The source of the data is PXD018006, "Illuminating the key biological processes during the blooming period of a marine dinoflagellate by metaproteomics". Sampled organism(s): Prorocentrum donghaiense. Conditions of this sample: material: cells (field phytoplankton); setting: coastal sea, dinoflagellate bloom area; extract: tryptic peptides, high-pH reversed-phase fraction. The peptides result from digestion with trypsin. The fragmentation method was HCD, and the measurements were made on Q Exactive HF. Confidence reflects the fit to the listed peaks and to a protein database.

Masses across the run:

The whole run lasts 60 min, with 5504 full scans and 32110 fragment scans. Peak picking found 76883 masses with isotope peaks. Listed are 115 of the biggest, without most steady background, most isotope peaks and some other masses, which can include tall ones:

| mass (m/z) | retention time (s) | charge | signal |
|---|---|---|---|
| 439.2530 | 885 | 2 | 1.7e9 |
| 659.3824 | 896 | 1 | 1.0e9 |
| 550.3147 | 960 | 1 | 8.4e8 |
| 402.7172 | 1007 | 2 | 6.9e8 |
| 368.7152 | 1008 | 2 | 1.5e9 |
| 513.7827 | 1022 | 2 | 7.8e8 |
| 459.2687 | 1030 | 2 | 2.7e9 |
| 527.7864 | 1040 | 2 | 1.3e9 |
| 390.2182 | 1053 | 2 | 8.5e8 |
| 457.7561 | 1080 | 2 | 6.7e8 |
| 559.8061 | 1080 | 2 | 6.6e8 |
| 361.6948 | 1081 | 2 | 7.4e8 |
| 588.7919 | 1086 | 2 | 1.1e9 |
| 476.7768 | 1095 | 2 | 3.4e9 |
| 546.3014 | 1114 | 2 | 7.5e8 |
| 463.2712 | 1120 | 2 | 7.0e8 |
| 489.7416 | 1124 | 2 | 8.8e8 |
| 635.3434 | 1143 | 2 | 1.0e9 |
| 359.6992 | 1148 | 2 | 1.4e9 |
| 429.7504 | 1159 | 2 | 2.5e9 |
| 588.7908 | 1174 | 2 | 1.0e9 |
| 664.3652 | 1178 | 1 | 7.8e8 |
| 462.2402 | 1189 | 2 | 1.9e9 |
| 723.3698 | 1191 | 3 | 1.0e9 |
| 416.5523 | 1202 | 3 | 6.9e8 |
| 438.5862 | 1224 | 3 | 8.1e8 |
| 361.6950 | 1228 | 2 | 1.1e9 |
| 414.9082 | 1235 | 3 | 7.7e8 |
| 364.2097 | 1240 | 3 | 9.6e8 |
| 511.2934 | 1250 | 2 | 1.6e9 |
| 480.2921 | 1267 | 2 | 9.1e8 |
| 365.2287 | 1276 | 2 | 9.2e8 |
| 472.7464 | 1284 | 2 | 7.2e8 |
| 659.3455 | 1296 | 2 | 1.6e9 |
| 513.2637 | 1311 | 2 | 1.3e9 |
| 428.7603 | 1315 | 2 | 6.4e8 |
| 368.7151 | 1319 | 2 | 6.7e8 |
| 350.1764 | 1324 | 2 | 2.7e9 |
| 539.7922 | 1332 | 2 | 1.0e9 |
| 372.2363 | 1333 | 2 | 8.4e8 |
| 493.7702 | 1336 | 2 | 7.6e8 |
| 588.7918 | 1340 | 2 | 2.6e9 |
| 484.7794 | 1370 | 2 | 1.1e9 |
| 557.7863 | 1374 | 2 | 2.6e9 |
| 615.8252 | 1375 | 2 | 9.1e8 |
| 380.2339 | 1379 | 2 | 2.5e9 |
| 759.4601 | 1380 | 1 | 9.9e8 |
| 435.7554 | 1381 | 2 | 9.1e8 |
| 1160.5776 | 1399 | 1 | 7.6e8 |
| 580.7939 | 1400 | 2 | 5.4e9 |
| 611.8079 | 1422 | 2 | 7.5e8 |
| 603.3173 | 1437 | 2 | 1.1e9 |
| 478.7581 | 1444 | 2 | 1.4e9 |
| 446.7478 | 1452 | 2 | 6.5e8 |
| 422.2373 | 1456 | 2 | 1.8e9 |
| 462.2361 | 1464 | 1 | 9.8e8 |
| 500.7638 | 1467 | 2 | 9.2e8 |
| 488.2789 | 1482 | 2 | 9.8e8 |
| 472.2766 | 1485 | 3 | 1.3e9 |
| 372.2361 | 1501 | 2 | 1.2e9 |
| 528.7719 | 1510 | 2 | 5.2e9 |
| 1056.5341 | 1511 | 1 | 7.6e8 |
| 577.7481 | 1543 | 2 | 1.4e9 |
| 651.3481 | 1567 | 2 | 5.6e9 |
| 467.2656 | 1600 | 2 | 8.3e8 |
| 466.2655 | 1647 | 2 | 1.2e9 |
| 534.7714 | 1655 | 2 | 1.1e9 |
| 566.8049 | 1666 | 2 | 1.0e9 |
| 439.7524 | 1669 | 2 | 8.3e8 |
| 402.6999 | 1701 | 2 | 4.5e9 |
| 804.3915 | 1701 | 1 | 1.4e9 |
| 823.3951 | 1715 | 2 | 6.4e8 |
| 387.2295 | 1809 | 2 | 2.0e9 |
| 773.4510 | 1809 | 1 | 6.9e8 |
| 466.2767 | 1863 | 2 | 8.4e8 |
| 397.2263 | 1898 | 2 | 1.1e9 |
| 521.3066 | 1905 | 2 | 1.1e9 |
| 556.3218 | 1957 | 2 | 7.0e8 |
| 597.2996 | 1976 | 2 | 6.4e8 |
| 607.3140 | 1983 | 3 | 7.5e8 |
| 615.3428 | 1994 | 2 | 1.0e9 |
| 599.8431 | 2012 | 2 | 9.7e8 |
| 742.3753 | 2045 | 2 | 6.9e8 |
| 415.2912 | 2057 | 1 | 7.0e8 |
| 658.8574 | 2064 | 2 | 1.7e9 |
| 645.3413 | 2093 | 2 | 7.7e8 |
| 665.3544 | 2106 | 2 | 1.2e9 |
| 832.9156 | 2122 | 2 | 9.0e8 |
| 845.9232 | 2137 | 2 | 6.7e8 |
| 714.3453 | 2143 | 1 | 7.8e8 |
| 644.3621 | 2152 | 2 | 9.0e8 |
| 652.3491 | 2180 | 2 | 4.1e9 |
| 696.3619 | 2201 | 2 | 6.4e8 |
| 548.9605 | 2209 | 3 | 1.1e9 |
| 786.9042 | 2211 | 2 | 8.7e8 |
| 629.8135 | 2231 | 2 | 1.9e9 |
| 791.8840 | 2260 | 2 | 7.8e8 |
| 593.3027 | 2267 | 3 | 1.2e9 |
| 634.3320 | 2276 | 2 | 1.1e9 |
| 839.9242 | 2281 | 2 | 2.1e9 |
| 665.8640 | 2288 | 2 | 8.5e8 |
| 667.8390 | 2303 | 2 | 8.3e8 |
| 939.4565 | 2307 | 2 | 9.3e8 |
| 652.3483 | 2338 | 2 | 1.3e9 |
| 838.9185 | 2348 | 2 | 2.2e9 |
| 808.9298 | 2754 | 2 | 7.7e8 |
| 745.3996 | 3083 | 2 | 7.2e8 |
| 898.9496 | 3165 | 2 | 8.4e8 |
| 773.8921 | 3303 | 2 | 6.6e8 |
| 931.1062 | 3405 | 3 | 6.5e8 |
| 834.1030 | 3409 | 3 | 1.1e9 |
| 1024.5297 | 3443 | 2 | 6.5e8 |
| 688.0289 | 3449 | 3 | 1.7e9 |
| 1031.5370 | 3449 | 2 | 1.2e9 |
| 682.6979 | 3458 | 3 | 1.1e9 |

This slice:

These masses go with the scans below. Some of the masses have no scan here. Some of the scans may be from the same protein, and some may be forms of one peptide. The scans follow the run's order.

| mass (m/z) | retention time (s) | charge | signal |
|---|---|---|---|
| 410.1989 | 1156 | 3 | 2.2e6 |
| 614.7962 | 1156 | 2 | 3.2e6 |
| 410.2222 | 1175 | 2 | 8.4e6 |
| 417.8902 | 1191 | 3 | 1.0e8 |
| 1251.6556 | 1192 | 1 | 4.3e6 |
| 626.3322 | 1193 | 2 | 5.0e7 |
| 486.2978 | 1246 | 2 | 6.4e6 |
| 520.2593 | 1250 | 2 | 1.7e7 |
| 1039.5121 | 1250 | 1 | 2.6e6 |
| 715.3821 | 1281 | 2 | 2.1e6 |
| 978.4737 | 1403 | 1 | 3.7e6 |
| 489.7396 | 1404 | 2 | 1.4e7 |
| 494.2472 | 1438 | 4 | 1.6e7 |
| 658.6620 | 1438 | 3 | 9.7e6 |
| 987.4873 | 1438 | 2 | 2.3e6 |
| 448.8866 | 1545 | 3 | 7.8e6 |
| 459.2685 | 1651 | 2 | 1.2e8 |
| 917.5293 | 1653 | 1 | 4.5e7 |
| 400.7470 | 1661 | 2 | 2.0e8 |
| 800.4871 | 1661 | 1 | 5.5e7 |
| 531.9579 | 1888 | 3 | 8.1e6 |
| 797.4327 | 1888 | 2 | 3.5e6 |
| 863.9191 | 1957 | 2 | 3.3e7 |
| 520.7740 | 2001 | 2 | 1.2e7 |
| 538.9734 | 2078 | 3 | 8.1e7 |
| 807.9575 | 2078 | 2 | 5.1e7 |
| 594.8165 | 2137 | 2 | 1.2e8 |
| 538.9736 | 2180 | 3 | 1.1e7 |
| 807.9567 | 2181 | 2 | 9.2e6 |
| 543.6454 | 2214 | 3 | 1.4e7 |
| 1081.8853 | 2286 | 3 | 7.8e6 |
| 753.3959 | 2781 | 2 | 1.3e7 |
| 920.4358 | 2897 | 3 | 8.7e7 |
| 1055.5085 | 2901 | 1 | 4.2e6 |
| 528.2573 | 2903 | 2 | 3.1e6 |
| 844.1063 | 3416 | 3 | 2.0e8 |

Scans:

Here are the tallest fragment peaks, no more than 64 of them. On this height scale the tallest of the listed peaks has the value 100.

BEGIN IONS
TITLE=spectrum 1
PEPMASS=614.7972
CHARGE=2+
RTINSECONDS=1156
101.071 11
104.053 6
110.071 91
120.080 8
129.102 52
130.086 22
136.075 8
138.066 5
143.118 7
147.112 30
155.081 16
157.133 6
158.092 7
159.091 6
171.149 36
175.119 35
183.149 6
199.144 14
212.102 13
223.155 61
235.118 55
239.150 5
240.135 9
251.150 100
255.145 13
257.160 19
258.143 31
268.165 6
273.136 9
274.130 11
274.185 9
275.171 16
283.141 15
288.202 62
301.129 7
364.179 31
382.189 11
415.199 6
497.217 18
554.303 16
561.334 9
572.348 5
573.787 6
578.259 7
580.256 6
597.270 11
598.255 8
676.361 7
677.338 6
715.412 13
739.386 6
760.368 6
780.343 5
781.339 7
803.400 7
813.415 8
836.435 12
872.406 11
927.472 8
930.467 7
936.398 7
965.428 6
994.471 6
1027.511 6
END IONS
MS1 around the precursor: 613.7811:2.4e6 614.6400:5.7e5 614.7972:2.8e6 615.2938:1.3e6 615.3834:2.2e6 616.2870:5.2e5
Possible identities: {"HPGIM(+15.99)VGMDQK": "very likely"}
What each peak is: 110.071 (H immonium), 235.118 (b2), 129.102 (y1-H2O), 258.143 (y2-NH3), 147.112 (y1), 130.086 (y1-NH3), 257.160 (y2-H2O), 275.171 (y2), 274.130 (b3-H2O), 101.071 (Q immonium), 930.467 (y9-CH4SO), 578.259 (y5), 936.398 (b9-H2O), 760.368 (y7-CH4SO), 994.471 (y9), 268.165 (int(PGI)), 415.199 (int(PGIM(+15.99))), 104.053 (M immonium)

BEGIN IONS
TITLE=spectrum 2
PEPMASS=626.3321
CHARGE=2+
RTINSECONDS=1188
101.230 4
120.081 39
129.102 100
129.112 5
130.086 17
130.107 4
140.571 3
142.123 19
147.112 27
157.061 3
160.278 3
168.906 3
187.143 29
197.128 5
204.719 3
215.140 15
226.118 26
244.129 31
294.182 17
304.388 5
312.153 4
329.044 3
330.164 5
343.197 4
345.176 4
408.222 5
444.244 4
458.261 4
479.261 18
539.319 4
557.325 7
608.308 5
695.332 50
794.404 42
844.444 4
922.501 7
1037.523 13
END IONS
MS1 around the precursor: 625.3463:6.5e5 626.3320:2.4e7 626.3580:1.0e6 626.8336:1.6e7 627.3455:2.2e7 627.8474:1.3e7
Possible identities: {"LTDKVSEANFK": "near certain"}
What each peak is: 129.102 (y1-H2O), 695.332 (y6), 794.404 (y7), 120.081 (F immonium), 244.129 (int(DK)), 187.143 (a2), 147.112 (y1), 479.261 (y4), 130.086 (y1-NH3), 294.182 (y2), 215.140 (b2), 1037.523 (y9), 922.501 (y8), 557.325 (b5), 608.308 (y5), 408.222 (y3), 330.164 (b3), 197.128 (b2-H2O), 343.197 (int(DKV)), 458.261 (b4), 444.244 (int(TDKV)), 312.153 (b3-H2O), 345.176 (int(TDK)), 539.319 (b5-H2O), 844.444 (b8), 130.107 (y1-H2O isotope)

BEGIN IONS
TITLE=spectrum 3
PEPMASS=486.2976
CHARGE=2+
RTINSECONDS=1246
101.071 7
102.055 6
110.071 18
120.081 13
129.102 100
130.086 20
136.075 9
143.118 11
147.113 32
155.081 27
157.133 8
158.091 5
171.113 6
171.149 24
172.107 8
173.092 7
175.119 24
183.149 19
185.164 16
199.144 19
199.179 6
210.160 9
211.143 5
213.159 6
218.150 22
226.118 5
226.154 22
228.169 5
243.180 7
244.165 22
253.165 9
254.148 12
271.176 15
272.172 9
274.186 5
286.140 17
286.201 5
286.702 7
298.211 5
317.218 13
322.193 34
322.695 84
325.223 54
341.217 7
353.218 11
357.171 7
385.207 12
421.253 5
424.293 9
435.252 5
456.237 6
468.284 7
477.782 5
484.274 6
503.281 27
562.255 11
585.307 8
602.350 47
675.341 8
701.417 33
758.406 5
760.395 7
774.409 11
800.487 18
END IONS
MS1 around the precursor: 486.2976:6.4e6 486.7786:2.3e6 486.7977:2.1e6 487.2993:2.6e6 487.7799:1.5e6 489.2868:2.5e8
Possible identities: {"(+43.01)-KVVVGEVAK": "very likely"}
What each peak is: 129.102 (y1-H2O), 602.350 (y6), 701.417 (y7), 147.113 (y1), 503.281 (y5), 218.150 (y2), 226.154 (b4-H2O++), 130.086 (y1-NH3), 800.487 (y8), 286.140 (int(VGE)), 271.176 (b2), 317.218 (y3), 385.207 (int(VVGE)), 254.148 (b2-NH3), 353.218 (b3-NH3), 253.165 (b2-H2O), 172.107 (b1), 243.180 (a2), 102.055 (E immonium), 298.211 (int(VVV)), 477.782 (precursor-NH3++)

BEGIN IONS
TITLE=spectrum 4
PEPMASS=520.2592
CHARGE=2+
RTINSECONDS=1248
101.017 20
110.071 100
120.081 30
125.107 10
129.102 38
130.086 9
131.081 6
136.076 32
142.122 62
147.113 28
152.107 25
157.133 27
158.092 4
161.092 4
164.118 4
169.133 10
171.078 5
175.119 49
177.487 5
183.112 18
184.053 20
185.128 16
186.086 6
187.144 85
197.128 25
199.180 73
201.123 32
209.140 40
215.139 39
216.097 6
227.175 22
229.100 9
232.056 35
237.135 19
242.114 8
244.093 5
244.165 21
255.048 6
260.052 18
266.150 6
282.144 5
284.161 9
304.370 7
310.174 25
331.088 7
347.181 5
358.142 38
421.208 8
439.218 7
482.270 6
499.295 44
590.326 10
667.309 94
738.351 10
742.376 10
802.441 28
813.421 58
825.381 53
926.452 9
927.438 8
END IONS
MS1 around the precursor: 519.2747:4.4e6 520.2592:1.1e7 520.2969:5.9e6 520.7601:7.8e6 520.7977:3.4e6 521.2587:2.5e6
Possible identities: {"LTSAPMEYK": "near certain"}
What each peak is: 667.309 (y5), 187.144 (a2), 825.381 (y7), 215.139 (b2), 129.102 (y1-H2O), 358.142 (int(PME)), 136.076 (Y immonium), 147.113 (y1), 197.128 (b2-H2O), 310.174 (y2), 738.351 (y6), 284.161 (b3-H2O), 130.086 (y1-NH3), 421.208 (y3-H2O), 439.218 (y3)

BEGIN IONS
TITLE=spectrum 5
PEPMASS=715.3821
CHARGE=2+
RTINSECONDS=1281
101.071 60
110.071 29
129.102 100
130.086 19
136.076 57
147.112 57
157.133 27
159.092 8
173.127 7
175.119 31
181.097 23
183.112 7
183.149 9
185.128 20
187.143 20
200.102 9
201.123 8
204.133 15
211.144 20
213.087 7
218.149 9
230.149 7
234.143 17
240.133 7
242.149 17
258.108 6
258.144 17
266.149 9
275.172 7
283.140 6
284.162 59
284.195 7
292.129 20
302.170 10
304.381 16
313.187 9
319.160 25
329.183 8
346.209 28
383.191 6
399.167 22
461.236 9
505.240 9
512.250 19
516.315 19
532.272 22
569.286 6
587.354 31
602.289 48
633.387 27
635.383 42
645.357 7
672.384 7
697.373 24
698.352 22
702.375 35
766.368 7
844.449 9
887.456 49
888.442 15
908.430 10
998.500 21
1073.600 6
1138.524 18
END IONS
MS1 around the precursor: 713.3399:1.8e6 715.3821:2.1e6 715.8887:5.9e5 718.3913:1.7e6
Possible identities: {"ISTLQGQN(+0.98)AGLQAK": "near certain"}
What each peak is: 129.102 (y1-H2O), 101.071 (Q immonium), 284.162 (b3-H2O), 147.112 (y1), 887.456 (y9), 702.375 (y7), 587.354 (y6), 346.209 (y3), 998.500 (y10-NH3), 516.315 (y5), 130.086 (y1-NH3), 242.149 (int(AGL)), 302.170 (b3), 218.149 (y2), 313.187 (int(LQA)), 201.123 (b2), 329.183 (y3-NH3), 183.112 (b2-H2O), 173.127 (a2)

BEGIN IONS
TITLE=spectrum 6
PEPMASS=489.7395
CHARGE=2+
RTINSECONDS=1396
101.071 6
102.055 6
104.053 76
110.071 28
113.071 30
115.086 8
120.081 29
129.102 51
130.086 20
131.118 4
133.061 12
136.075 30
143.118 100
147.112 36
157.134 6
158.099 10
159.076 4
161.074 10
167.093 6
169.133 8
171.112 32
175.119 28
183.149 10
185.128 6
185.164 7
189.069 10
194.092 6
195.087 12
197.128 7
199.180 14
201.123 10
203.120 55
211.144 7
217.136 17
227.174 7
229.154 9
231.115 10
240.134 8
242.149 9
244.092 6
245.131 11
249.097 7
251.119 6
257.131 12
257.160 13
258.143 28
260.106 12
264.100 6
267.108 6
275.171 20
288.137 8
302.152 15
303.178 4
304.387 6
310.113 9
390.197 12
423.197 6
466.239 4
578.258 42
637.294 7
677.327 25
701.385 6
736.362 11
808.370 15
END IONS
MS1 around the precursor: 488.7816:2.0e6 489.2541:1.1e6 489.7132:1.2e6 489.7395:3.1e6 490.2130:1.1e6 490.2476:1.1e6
Against scan 1, this peptide measures about 250.12 Da lighter. The peaks in common include that scan's y1, y2 and y5.
Possible identities: {"GIMVGMDQK": "near certain"}
What each peak is: 143.118 (a2), 104.053 (M immonium), 203.120 (int(MV-CO)), 129.102 (y1-H2O), 578.258 (y5), 147.112 (y1), 171.112 (b2), 258.143 (y2-NH3), 677.327 (y6), 275.171 (y2), 130.086 (y1-NH3), 217.136 (int(IM-CO)), 808.370 (y7), 302.152 (b3), 257.160 (y2-H2O), 390.197 (y3), 245.131 (int(IM)), 189.069 (int(GM)), 161.074 (int(GM-CO)), 231.115 (int(MV)), 288.137 (int(MVG)), 244.092 (int(DQ)), 101.071 (Q immonium)

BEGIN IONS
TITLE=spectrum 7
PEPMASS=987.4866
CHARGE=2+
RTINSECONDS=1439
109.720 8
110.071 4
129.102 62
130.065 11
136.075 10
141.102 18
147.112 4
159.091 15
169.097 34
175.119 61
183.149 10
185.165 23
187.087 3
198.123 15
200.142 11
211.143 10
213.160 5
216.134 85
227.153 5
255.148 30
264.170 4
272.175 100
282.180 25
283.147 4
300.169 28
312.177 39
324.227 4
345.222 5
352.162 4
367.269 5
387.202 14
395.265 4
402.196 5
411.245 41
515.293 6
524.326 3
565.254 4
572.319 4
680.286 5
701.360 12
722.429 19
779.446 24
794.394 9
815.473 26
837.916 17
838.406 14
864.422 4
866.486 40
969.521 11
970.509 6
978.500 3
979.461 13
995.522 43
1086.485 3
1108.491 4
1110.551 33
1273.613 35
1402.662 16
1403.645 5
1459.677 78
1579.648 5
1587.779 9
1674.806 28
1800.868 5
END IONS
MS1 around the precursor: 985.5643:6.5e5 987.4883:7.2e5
Possible identities: {"WISKGEYDESGPTIVHR": "near certain"}
What each peak is: 272.175 (a2), 216.134 (int(SK)), 1459.677 (y13), 175.119 (y1), 995.522 (y9), 411.245 (y3), 866.486 (y8), 312.177 (y2), 1273.613 (y11), 1110.551 (y10), 1674.806 (y15), 300.169 (b2), 779.446 (y7), 185.165 (int(IV-CO)), 722.429 (y6), 1402.662 (y12), 159.091 (W immonium), 198.123 (int(SK-H2O)), 387.202 (b3), 701.360 (b6), 136.075 (Y immonium), 1587.779 (y14), 794.394 (y14++), 515.293 (b4), 213.160 (int(IV)), 402.196 (int(SKGE)), 1108.491 (b9), 110.071 (H immonium), 572.319 (b5), 864.422 (b7), 524.326 (y4)

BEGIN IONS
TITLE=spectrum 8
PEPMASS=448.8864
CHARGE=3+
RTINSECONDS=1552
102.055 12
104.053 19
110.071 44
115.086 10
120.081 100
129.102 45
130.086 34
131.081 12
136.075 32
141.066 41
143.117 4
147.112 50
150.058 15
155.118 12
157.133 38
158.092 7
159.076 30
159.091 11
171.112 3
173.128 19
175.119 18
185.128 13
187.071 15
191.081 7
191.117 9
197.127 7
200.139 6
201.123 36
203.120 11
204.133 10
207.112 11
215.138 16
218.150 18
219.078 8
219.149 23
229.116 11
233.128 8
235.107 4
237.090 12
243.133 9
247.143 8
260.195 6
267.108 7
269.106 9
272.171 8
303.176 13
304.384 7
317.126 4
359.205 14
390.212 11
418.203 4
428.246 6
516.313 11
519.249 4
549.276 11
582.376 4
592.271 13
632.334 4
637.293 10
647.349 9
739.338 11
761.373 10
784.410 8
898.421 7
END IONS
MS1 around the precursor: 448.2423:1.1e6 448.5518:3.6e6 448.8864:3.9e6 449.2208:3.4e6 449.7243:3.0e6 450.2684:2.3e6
Possible identities: {"ADIEMHMANIAK picked at isotope +1": "near certain"}
What each peak is: 147.112 (y1), 129.102 (y1-H2O), 110.071 (H immonium), 201.123 (y2-NH3), 130.086 (y1-NH3), 159.076 (a2), 104.053 (M immonium), 218.150 (y2), 187.071 (b2), 102.055 (E immonium), 516.313 (y5), 647.349 (y6), 784.410 (y7), 898.421 (y8-NH3), 200.139 (y2-H2O), 428.246 (y4-NH3), 317.126 (int(MAN))

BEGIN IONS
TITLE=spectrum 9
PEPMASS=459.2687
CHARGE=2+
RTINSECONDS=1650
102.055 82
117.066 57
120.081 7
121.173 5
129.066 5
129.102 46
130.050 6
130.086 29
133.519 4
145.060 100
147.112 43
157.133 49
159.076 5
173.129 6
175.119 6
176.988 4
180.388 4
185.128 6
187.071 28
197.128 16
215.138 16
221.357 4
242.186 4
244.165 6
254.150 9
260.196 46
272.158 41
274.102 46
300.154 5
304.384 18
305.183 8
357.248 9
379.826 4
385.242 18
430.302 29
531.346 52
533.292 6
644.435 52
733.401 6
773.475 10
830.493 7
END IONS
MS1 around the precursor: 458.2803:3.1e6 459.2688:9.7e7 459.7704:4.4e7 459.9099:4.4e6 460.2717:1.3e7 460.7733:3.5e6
Possible identities: {"SGEITGILK": "near certain"}
What each peak is: 145.060 (b2), 102.055 (E immonium), 117.066 (a2), 531.346 (y5), 644.435 (y6), 274.102 (b3), 129.102 (y1-H2O), 260.196 (y2), 147.112 (y1), 272.158 (int(ITG)), 430.302 (y4), 130.086 (y1-NH3), 187.071 (int(GE)), 385.242 (int(ITGI)), 197.128 (int(IT-H2O)), 215.138 (int(IT)), 773.475 (y7), 254.150 (int(ITG-H2O)), 830.493 (y8), 159.076 (int(TG)), 300.154 (int(GEI)), 242.186 (y2-H2O)

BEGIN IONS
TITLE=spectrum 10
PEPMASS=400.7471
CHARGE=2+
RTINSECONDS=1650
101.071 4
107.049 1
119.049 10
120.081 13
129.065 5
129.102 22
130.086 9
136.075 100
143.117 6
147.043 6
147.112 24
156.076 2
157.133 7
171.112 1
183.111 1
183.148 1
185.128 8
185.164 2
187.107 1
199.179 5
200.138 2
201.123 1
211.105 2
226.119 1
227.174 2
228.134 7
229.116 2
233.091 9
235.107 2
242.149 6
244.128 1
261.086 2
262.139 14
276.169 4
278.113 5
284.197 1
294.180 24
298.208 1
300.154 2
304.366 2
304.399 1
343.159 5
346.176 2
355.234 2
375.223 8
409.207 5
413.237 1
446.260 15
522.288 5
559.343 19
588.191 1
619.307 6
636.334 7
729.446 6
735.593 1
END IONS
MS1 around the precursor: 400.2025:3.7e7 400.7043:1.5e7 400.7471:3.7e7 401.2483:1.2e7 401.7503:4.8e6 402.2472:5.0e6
Possible identities: {"AGILALDK": "near certain"}
What each peak is: 147.112 (y1), 129.102 (y1-H2O), 559.343 (y5), 446.260 (y4), 262.139 (y2), 130.086 (y1-NH3), 375.223 (y3), 242.149 (b3), 729.446 (y7), 129.065 (b2), 101.071 (a2), 355.234 (b4), 300.154 (int(ALD)), 413.237 (int(LALD)), 244.128 (y2-H2O), 284.197 (int(GIL))

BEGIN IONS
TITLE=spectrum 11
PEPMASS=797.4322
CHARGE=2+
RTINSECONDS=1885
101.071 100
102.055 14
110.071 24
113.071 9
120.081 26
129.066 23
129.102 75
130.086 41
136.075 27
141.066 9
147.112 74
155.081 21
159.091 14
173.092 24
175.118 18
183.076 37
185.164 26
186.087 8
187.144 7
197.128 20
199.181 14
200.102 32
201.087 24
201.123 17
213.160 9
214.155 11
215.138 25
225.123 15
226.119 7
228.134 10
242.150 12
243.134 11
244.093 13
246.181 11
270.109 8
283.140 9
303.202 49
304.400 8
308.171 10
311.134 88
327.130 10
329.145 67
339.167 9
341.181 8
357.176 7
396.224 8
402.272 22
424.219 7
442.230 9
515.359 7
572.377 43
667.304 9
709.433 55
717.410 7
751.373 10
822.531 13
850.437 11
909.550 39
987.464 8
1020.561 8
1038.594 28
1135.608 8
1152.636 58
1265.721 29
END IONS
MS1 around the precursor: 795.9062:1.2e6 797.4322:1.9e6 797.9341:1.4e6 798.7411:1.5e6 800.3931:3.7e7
Possible identities: {"EAQLNESIHGLVGVK": "near certain"}
What each peak is: 101.071 (Q immonium), 311.134 (b3-H2O), 129.102 (y1-H2O), 147.112 (y1), 329.145 (b3), 1152.636 (y11), 709.433 (y7), 303.202 (y3), 572.377 (y6), 130.086 (y1-NH3), 909.550 (y9), 183.076 (b2-H2O), 200.102 (int(AQ)), 1265.721 (y12), 1038.594 (y10), 185.164 (int(LV-CO)), 201.087 (b2), 173.092 (a2), 110.071 (H immonium), 402.272 (y4), 201.123 (int(SI)), 102.055 (a1), 244.093 (int(NE)), 242.150 (int(QL)), 214.155 (int(QL-CO)), 246.181 (y2), 228.134 (int(LN)), 308.171 (int(IHG)), 213.160 (int(LV)), 667.304 (b6-H2O), 442.230 (b4), 339.167 (int(LNE-H2O)), 1135.608 (y11-NH3), 424.219 (b4-H2O), 515.359 (y5), 357.176 (int(LNE))

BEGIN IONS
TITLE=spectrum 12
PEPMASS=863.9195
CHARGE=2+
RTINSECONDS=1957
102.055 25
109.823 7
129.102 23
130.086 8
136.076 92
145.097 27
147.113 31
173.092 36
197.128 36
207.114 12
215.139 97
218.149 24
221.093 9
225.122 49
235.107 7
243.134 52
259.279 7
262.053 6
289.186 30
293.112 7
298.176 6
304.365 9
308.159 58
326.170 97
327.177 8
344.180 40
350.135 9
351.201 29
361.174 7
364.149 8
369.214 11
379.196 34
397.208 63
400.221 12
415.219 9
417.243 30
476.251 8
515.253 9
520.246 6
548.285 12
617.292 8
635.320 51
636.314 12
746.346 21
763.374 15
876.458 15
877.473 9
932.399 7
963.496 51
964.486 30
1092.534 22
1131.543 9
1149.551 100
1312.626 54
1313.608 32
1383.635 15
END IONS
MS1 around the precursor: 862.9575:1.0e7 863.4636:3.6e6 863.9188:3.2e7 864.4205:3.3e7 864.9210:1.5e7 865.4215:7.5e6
Possible identities: {"ELTAYGESLQSMQAAK": "near certain"}
What each peak is: 1149.551 (y11), 326.170 (b3-H2O), 215.139 (a2), 136.076 (Y immonium), 397.208 (b4-H2O), 1312.626 (y12), 243.134 (b2), 963.496 (y9), 635.320 (y6), 225.122 (b2-H2O), 344.180 (b3), 173.092 (int(TA)), 147.113 (y1), 417.243 (y4), 289.186 (y3), 145.097 (int(TA-CO)), 102.055 (a1), 218.149 (y2), 129.102 (y1-H2O), 763.374 (y7), 876.458 (y8), 400.221 (y4-NH3), 548.285 (y5), 207.114 (int(AY-CO)), 415.219 (b4), 350.135 (int(YGE)), 221.093 (int(YG)), 1131.543 (y11-H2O), 617.292 (b6-H2O), 130.086 (y1-NH3), 235.107 (int(AY))

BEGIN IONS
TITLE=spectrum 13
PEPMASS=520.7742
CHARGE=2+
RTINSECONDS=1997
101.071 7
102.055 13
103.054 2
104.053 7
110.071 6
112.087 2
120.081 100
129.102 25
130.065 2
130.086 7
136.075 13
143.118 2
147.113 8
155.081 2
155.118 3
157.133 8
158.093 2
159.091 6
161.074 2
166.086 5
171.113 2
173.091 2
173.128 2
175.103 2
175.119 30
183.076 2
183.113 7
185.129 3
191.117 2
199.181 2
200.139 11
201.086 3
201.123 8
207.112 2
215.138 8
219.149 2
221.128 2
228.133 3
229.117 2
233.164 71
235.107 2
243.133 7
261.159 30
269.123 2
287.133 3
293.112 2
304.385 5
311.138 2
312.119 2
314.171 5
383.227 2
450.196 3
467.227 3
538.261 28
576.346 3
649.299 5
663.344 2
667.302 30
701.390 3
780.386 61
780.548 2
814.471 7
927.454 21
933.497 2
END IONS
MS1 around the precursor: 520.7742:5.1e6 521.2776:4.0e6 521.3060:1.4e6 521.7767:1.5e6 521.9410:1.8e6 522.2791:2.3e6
Possible identities: {"IFLEAYER": "near certain"}
What each peak is: 120.081 (F immonium), 233.164 (a2), 780.386 (y6), 175.119 (y1), 261.159 (b2), 667.302 (y5), 538.261 (y4), 927.454 (y7), 136.075 (Y immonium), 102.055 (E immonium), 215.138 (int(LE-CO)), 243.133 (int(LE)), 314.171 (int(LEA)), 467.227 (y3), 450.196 (y3-NH3), 201.086 (int(EA)), 287.133 (y2-NH3), 112.087 (R-NH3 immonium), 158.093 (y1-NH3), 183.076 (int(EA-H2O)), 293.112 (int(YE)), 173.091 (int(EA-CO)), 207.112 (int(AY-CO)), 235.107 (int(AY))

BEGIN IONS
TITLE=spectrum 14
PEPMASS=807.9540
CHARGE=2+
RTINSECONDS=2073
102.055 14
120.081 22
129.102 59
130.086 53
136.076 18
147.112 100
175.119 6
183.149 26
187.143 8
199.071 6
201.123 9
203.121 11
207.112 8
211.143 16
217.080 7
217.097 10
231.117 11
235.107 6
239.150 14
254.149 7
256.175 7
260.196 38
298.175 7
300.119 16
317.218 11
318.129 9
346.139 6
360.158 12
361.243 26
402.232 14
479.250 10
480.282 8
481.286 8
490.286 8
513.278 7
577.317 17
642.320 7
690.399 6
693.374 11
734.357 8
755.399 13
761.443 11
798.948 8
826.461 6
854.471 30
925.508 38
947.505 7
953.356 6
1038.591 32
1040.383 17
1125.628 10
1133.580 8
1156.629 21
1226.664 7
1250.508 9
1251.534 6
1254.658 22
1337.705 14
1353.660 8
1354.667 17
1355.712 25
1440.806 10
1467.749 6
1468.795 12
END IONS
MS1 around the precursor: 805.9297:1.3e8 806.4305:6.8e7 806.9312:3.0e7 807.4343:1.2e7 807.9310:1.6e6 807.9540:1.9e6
Possible identities: {"VRQEELVAISETIK": "near certain"}
What each peak is: 147.112 (y1), 129.102 (y1-H2O), 130.086 (y1-NH3), 260.196 (y2), 925.508 (b8), 1038.591 (b9), 854.471 (b7), 361.243 (y3), 1355.712 (b12), 1254.658 (b11), 577.317 (y5), 300.119 (int(SET-H2O)), 1337.705 (b12-H2O), 102.055 (E immonium), 239.150 (b2-NH3), 755.399 (b6), 1468.795 (b13), 761.443 (y7), 1125.628 (b10), 1440.806 (a13), 201.123 (int(IS)), 318.129 (int(SET)), 490.286 (y4), 798.948 (precursor-H2O++), 1226.664 (a11), 513.278 (b4), 256.175 (b2), 217.080 (int(SE)), 642.320 (b5), 690.399 (y6), 199.071 (int(SE-H2O))

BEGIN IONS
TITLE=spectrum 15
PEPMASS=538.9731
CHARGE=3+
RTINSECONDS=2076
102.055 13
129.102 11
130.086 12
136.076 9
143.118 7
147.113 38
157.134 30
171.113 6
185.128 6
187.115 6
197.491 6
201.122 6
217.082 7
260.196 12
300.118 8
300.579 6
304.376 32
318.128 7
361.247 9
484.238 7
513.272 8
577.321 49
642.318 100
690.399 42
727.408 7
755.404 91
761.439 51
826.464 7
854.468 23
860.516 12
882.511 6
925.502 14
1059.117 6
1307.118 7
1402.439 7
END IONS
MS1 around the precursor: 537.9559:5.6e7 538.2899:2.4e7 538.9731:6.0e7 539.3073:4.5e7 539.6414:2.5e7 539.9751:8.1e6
The same neutral mass as scan 14, at another charge and at about the same time. The peaks in common include that scan's b7, b8, y1, y2, y3, y5, y6 and y7.
Possible identities: {"VRQEELVAISETIK": "near certain"}
What each peak is: 642.318 (b5), 755.404 (b6), 761.439 (y7), 577.321 (y5), 690.399 (y6), 147.113 (y1), 157.134 (int(AI-CO)), 854.468 (b7), 925.502 (b8), 102.055 (E immonium), 130.086 (y1-NH3), 860.516 (y8), 260.196 (y2), 129.102 (y1-H2O), 361.247 (y3), 513.272 (b4), 300.118 (int(SET-H2O)), 143.118 (int(VA-CO)), 727.408 (a6), 318.128 (int(SET)), 217.082 (int(SE)), 171.113 (int(VA)), 201.122 (int(IS)), 185.128 (int(AI))

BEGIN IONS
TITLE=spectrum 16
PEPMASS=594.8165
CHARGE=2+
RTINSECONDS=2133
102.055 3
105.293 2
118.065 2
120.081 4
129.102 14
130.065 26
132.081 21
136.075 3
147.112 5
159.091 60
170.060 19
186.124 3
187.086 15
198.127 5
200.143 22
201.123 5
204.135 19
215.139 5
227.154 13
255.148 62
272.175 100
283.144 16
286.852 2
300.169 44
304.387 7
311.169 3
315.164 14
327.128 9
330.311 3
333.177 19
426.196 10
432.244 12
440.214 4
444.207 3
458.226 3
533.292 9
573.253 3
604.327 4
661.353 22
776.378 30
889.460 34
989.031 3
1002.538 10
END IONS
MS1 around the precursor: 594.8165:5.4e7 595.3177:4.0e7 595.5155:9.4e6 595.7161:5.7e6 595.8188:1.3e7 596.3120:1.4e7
Possible identities: unknown

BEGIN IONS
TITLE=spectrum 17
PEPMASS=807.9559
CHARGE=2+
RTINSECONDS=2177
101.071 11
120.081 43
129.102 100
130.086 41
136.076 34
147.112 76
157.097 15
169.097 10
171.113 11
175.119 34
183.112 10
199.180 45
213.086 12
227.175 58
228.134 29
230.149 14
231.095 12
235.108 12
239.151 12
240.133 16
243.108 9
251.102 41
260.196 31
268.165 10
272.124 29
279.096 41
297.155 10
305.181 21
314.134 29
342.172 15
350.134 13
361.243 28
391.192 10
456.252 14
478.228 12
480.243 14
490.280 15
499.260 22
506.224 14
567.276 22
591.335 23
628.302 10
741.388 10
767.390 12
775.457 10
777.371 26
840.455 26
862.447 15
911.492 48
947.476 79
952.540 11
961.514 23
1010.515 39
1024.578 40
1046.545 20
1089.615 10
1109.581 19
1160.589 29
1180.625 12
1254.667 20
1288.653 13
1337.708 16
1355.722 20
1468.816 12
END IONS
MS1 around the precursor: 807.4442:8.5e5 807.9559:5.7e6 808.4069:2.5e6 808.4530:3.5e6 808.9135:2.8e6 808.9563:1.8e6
Possible identities: {"VRQDELVAITETIK": "near certain"}
What each peak is: 129.102 (y1-H2O), 147.112 (y1), 911.492 (b8), 130.086 (y1-NH3), 1024.578 (b9), 260.196 (y2), 361.243 (y3), 840.455 (b7), 591.335 (y5), 499.260 (b4), 1254.667 (b11), 1355.722 (b12), 1337.708 (b12-H2O), 490.280 (y4), 456.252 (b8++), 1468.816 (b13), 239.151 (b2-NH3), 101.071 (Q immonium), 741.388 (b6), 775.457 (y7), 628.302 (b5)

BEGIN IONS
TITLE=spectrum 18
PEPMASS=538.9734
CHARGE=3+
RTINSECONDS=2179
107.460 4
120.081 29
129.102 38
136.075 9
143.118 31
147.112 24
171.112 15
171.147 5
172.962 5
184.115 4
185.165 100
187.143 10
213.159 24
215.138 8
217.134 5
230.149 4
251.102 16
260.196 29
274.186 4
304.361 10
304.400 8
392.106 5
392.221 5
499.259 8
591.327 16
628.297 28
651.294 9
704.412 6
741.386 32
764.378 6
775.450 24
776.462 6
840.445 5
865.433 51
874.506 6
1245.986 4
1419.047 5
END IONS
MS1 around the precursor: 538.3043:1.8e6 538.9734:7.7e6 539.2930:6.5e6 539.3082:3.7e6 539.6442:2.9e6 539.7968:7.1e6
Same neutral mass as scan 17, in a different charge state and at about the same time. Recurring here: that scan's b4, b5, b6, b7, y1, y2, y5 and y7.
Possible identities: {"VRQDELVAITETIK": "near certain"}
What each peak is: 129.102 (y1-H2O), 741.386 (b6), 120.081 (b2-NH3++), 260.196 (y2), 628.297 (b5), 147.112 (y1), 775.450 (y7), 591.327 (y5), 499.259 (b4), 874.506 (y8), 704.412 (y6), 840.445 (b7)

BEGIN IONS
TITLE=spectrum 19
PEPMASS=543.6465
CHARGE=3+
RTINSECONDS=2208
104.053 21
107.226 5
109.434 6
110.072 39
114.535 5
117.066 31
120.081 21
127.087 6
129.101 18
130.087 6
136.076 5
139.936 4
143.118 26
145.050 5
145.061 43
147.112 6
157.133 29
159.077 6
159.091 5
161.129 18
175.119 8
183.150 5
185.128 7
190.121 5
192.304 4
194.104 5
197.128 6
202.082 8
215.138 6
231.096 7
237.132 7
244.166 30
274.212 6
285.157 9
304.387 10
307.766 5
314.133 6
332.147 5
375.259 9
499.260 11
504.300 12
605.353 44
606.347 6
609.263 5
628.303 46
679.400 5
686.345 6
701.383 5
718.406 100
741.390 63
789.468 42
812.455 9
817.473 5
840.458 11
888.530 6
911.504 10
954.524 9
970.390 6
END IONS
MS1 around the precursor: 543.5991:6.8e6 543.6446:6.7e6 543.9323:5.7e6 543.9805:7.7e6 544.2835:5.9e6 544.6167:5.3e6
Possible identities: none found

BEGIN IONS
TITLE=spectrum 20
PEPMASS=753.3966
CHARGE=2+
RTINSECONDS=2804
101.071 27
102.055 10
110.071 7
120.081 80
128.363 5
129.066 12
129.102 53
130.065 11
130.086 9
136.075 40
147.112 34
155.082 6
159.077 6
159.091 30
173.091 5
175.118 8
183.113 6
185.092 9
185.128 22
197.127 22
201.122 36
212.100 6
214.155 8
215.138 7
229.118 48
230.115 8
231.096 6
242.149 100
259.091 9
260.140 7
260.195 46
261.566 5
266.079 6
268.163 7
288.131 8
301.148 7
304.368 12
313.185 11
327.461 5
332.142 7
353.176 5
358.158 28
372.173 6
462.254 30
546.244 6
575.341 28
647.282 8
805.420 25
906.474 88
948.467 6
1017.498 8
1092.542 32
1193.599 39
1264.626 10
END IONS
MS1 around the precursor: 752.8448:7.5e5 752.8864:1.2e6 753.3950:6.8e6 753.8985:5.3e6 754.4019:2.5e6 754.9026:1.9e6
Possible identities: {"GAIATWTSE(+14.02)ISDLK": "very likely"}
What each peak is: 242.149 (b3), 906.474 (y8), 129.102 (y1-H2O), 229.118 (int(DL)), 260.195 (y2), 1193.599 (y10), 201.122 (int(IS)), 147.112 (y1), 1092.542 (y9), 462.254 (y4), 159.091 (W immonium), 575.341 (y5), 101.071 (a2), 805.420 (y7), 185.128 (int(AI)), 129.066 (b2), 313.185 (b4), 1264.626 (y11), 130.086 (y1-NH3), 214.155 (a3), 288.131 (int(TW)), 260.140 (int(TW-CO)), 332.142 (int(TSE(+14.02))), 231.096 (int(SE(+14.02))), 183.113 (int(IS-H2O)), 155.082 (int(AT-H2O)), 173.091 (int(AT))

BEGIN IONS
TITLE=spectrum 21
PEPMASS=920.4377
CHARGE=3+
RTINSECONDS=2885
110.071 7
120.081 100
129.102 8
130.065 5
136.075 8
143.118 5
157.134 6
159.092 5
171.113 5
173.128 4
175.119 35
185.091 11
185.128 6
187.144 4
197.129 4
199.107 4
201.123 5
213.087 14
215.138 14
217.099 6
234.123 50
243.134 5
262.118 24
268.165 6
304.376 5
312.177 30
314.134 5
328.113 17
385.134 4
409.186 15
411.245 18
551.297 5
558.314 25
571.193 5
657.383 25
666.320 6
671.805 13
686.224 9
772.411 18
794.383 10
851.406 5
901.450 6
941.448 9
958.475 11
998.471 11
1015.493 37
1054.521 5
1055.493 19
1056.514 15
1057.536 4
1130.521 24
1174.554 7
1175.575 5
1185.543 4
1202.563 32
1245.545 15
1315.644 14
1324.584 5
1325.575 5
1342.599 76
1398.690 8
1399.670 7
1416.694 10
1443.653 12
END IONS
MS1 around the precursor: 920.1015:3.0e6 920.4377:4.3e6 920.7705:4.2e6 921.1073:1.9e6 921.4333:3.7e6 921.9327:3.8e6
Possible identities: {"KFFEDKGFGFITPDDGGEDVFVHR": "likely"}
What each peak is: 120.081 (F immonium), 1342.599 (y12), 1015.493 (y9), 175.119 (y1), 312.177 (y2), 558.314 (y4), 657.383 (y5), 1130.521 (y10), 262.118 (int(GFG)), 411.245 (y3), 772.411 (y6), 328.113 (int(PDD)), 409.186 (int(GFGF)), 1245.545 (y11), 1056.514 (b9), 215.138 (int(IT)), 213.087 (int(PD)), 671.805 (y12++), 1443.653 (y13), 998.471 (y9-NH3), 185.091 (int(PD-CO)), 958.475 (y8), 941.448 (y8-NH3), 110.071 (H immonium), 901.450 (y7), 1325.575 (y12-NH3), 1324.584 (y12-H2O), 171.113 (int(TP-CO)), 314.134 (int(TPD)), 197.129 (int(IT-H2O)), 187.144 (int(IT-CO)), 385.134 (int(PDDG)), 199.107 (int(TP))

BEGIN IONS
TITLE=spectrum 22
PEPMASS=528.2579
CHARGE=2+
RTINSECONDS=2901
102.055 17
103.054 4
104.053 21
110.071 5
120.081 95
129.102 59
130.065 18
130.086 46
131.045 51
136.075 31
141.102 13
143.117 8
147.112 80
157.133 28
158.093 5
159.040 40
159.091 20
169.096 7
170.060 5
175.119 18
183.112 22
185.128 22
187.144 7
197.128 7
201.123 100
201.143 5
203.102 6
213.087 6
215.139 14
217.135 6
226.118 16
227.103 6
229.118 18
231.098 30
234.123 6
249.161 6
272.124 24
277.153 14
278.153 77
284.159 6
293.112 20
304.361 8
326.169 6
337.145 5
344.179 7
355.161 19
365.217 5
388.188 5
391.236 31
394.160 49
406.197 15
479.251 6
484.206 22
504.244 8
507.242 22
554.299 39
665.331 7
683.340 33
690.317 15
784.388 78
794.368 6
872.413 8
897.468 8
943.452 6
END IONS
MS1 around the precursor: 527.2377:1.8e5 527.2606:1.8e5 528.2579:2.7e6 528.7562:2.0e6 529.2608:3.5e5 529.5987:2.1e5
Possible identities: {"(+43.01)-DLTEYLMK": "very likely"}
What each peak is: 147.112 (y1), 784.388 (y6), 278.153 (y2), 129.102 (y1-H2O), 131.045 (a1), 394.160 (int(TEY)), 130.086 (y1-NH3), 159.040 (b1), 554.299 (y4), 683.340 (y5), 136.075 (Y immonium), 391.236 (y3), 231.098 (int(TE)), 272.124 (b2), 507.242 (int(LTEY)), 484.206 (b4-H2O), 104.053 (M immonium), 293.112 (int(EY)), 355.161 (b3-H2O), 102.055 (E immonium), 406.197 (int(EYL)), 215.139 (int(LT)), 277.153 (int(YL)), 897.468 (y7), 187.144 (int(LT-CO)), 665.331 (y5-H2O), 197.128 (int(LT-H2O)), 344.179 (int(LTE)), 249.161 (int(YL-CO)), 326.169 (int(LTE-H2O)), 213.087 (int(TE-H2O)), 203.102 (int(TE-CO)), 388.188 (int(EYL-H2O))

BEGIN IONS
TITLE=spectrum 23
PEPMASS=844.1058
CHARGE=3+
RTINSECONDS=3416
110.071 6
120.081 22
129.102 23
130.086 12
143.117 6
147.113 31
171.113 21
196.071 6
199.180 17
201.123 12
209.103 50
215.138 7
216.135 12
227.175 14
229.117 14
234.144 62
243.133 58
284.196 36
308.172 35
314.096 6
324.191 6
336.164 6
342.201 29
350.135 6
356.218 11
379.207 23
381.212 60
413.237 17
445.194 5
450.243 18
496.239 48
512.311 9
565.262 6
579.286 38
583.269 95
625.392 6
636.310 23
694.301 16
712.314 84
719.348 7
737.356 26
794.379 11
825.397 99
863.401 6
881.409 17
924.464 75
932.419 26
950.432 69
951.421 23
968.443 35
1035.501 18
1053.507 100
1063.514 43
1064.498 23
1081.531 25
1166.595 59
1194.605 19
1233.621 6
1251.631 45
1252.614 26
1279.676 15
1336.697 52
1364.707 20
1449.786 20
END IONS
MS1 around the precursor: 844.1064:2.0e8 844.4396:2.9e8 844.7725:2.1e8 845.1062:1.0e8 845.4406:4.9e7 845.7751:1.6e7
Possible identities: {"AHVAAEGTGSSIIGLLEVIESDFSK": "likely"}
What each peak is: 1053.507 (y9), 825.397 (y7), 583.269 (y5), 712.314 (y6), 924.464 (y8), 950.432 (b11-H2O), 234.144 (y2), 381.212 (y3), 1166.595 (y10), 243.133 (int(LE)), 1336.697 (y12), 209.103 (b2), 496.239 (y4), 1251.631 (b14), 1063.514 (b12-H2O), 579.286 (b6), 284.196 (int(IIG)), 308.172 (b3), 968.443 (b11), 147.113 (y1), 342.201 (int(LEV)), 737.356 (b8), 1081.531 (b12), 129.102 (y1-H2O), 636.310 (b7), 379.207 (b4), 120.081 (F immonium), 171.113 (int(VA)), 1364.707 (b15), 1449.786 (y13), 1194.605 (b13), 450.243 (b5), 1035.501 (y9-H2O), 413.237 (int(GLLE)), 881.409 (b10), 199.180 (int(II-CO)), 694.301 (y6-H2O), 1279.676 (y11), 227.175 (int(II)), 229.117 (int(EV)), 130.086 (y1-NH3), 201.123 (int(SI)), 216.135 (y2-H2O), 356.218 (int(LLE)), 794.379 (b9), 215.138 (int(LE-CO)), 719.348 (b8-H2O), 1233.621 (b14-H2O), 863.401 (b10-H2O), 565.262 (y5-H2O), 350.135 (int(SDF)), 110.071 (H immonium), 324.191 (int(LEV-H2O)), 143.117 (int(VA-CO)), 445.194 (int(IESD))

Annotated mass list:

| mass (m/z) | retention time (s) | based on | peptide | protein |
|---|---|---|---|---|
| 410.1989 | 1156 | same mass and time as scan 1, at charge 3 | HPGIM(+15.99)VGMDQK | a variant or close relative of Actin (A0ABN9WKX6) |
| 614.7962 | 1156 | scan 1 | HPGIM(+15.99)VGMDQK | a variant or close relative of Actin (A0ABN9WKX6) |
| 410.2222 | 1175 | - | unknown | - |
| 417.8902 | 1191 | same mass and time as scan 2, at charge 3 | LTDKVSEANFK | Uncharacterized protein (A0ABN9RVA1) |
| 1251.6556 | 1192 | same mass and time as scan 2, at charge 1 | LTDKVSEANFK | Uncharacterized protein (A0ABN9RVA1) |
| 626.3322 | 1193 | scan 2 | LTDKVSEANFK | Uncharacterized protein (A0ABN9RVA1) |
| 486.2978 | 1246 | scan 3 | (+43.01)-KVVVGEVAK | Uncharacterized protein (A0ABN9RVA1) |
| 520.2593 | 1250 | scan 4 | LTSAPMEYK | DUF4397 domain-containing protein (A0ABN9U1H0) |
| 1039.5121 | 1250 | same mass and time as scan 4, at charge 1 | LTSAPMEYK | DUF4397 domain-containing protein (A0ABN9U1H0) |
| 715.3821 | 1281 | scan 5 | ISTLQGQN(+0.98)AGLQAK | Uncharacterized protein (A0ABN9RVA1) |
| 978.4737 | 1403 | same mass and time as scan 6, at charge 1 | GIMVGMDQK | Actin (A0ABN9WKX6) |
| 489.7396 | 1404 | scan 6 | GIMVGMDQK | Actin (A0ABN9WKX6) |
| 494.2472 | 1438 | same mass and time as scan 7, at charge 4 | WISKGEYDESGPTIVHR | Actin (A0ABN9WKX6) |
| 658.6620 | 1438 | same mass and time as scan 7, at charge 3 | WISKGEYDESGPTIVHR | Actin (A0ABN9WKX6) |
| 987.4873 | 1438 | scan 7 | WISKGEYDESGPTIVHR | Actin (A0ABN9WKX6) |
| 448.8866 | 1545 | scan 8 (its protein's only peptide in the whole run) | ADIEMHMANIAK picked at isotope +1 | Selenoprotein O (A0ABN9TR72) (rests on one peptide) |
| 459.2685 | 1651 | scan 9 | SGEITGILK | Uncharacterized protein (A0ABN9TV18) |
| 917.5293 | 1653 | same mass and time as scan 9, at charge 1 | SGEITGILK | Uncharacterized protein (A0ABN9TV18) |
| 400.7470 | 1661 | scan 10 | AGILALDK | Uncharacterized protein (A0ABN9TV18) |
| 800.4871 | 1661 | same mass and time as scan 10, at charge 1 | AGILALDK | Uncharacterized protein (A0ABN9TV18) |
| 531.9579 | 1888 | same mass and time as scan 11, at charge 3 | EAQLNESIHGLVGVK | Uncharacterized protein (A0ABN9RVA1) |
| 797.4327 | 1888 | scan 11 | EAQLNESIHGLVGVK | Uncharacterized protein (A0ABN9RVA1) |
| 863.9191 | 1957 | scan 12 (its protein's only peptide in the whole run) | ELTAYGESLQSMQAAK | Biogenesis of lysosome-related organelles complex 1 subunit 1 (A0ABN9YE08) (rests on one peptide) |
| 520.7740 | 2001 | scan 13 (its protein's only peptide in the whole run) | IFLEAYER | RRM domain-containing protein (A0ABN9RMM0) (rests on one peptide) |
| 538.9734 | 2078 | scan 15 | VRQEELVAISETIK | Uncharacterized protein (A0ABN9TV18) |
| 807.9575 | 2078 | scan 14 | VRQEELVAISETIK | Uncharacterized protein (A0ABN9TV18) |
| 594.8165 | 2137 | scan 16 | unknown | - |
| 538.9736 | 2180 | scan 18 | VRQDELVAITETIK | a variant or close relative of Uncharacterized protein (A0ABN9TV18) |
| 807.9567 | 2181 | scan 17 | VRQDELVAITETIK | a variant or close relative of Uncharacterized protein (A0ABN9TV18) |
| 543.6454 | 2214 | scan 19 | unknown | - |
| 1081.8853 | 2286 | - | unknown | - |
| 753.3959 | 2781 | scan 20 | GAIATWTSE(+14.02)ISDLK | Uncharacterized protein (A0ABN9TV18) |
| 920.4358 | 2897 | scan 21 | KFFEDKGFGFITPDDGGEDVFVHR (uncertain) | - |
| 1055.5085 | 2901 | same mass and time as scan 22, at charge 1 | (+43.01)-DLTEYLMK | Actin (A0ABN9WKX6) |
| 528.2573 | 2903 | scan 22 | (+43.01)-DLTEYLMK | Actin (A0ABN9WKX6) |
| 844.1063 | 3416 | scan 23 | AHVAAEGTGSSIIGLLEVIESDFSK (uncertain) | - |

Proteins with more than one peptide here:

- Scans 1, 6, 7 and 22: 4 peptides of Actin (PCOR1329_LOCUS68338, A0ABN9WKX6, Prorocentrum cordatum) or of its close relatives.
- Scans 2, 3, 5 and 11: 4 peptides of Uncharacterized protein (PCOR1329_LOCUS23340, A0ABN9RVA1, Prorocentrum cordatum). These scans cover residues 362-376, 412-420, 453-466 and 505-515 of its 681 residues.
- Scans 9, 10, 14, 15, 17, 18 and 20: 5 peptides of Uncharacterized protein (PCOR1329_LOCUS42600, A0ABN9TV18, Prorocentrum cordatum) or of its close relatives.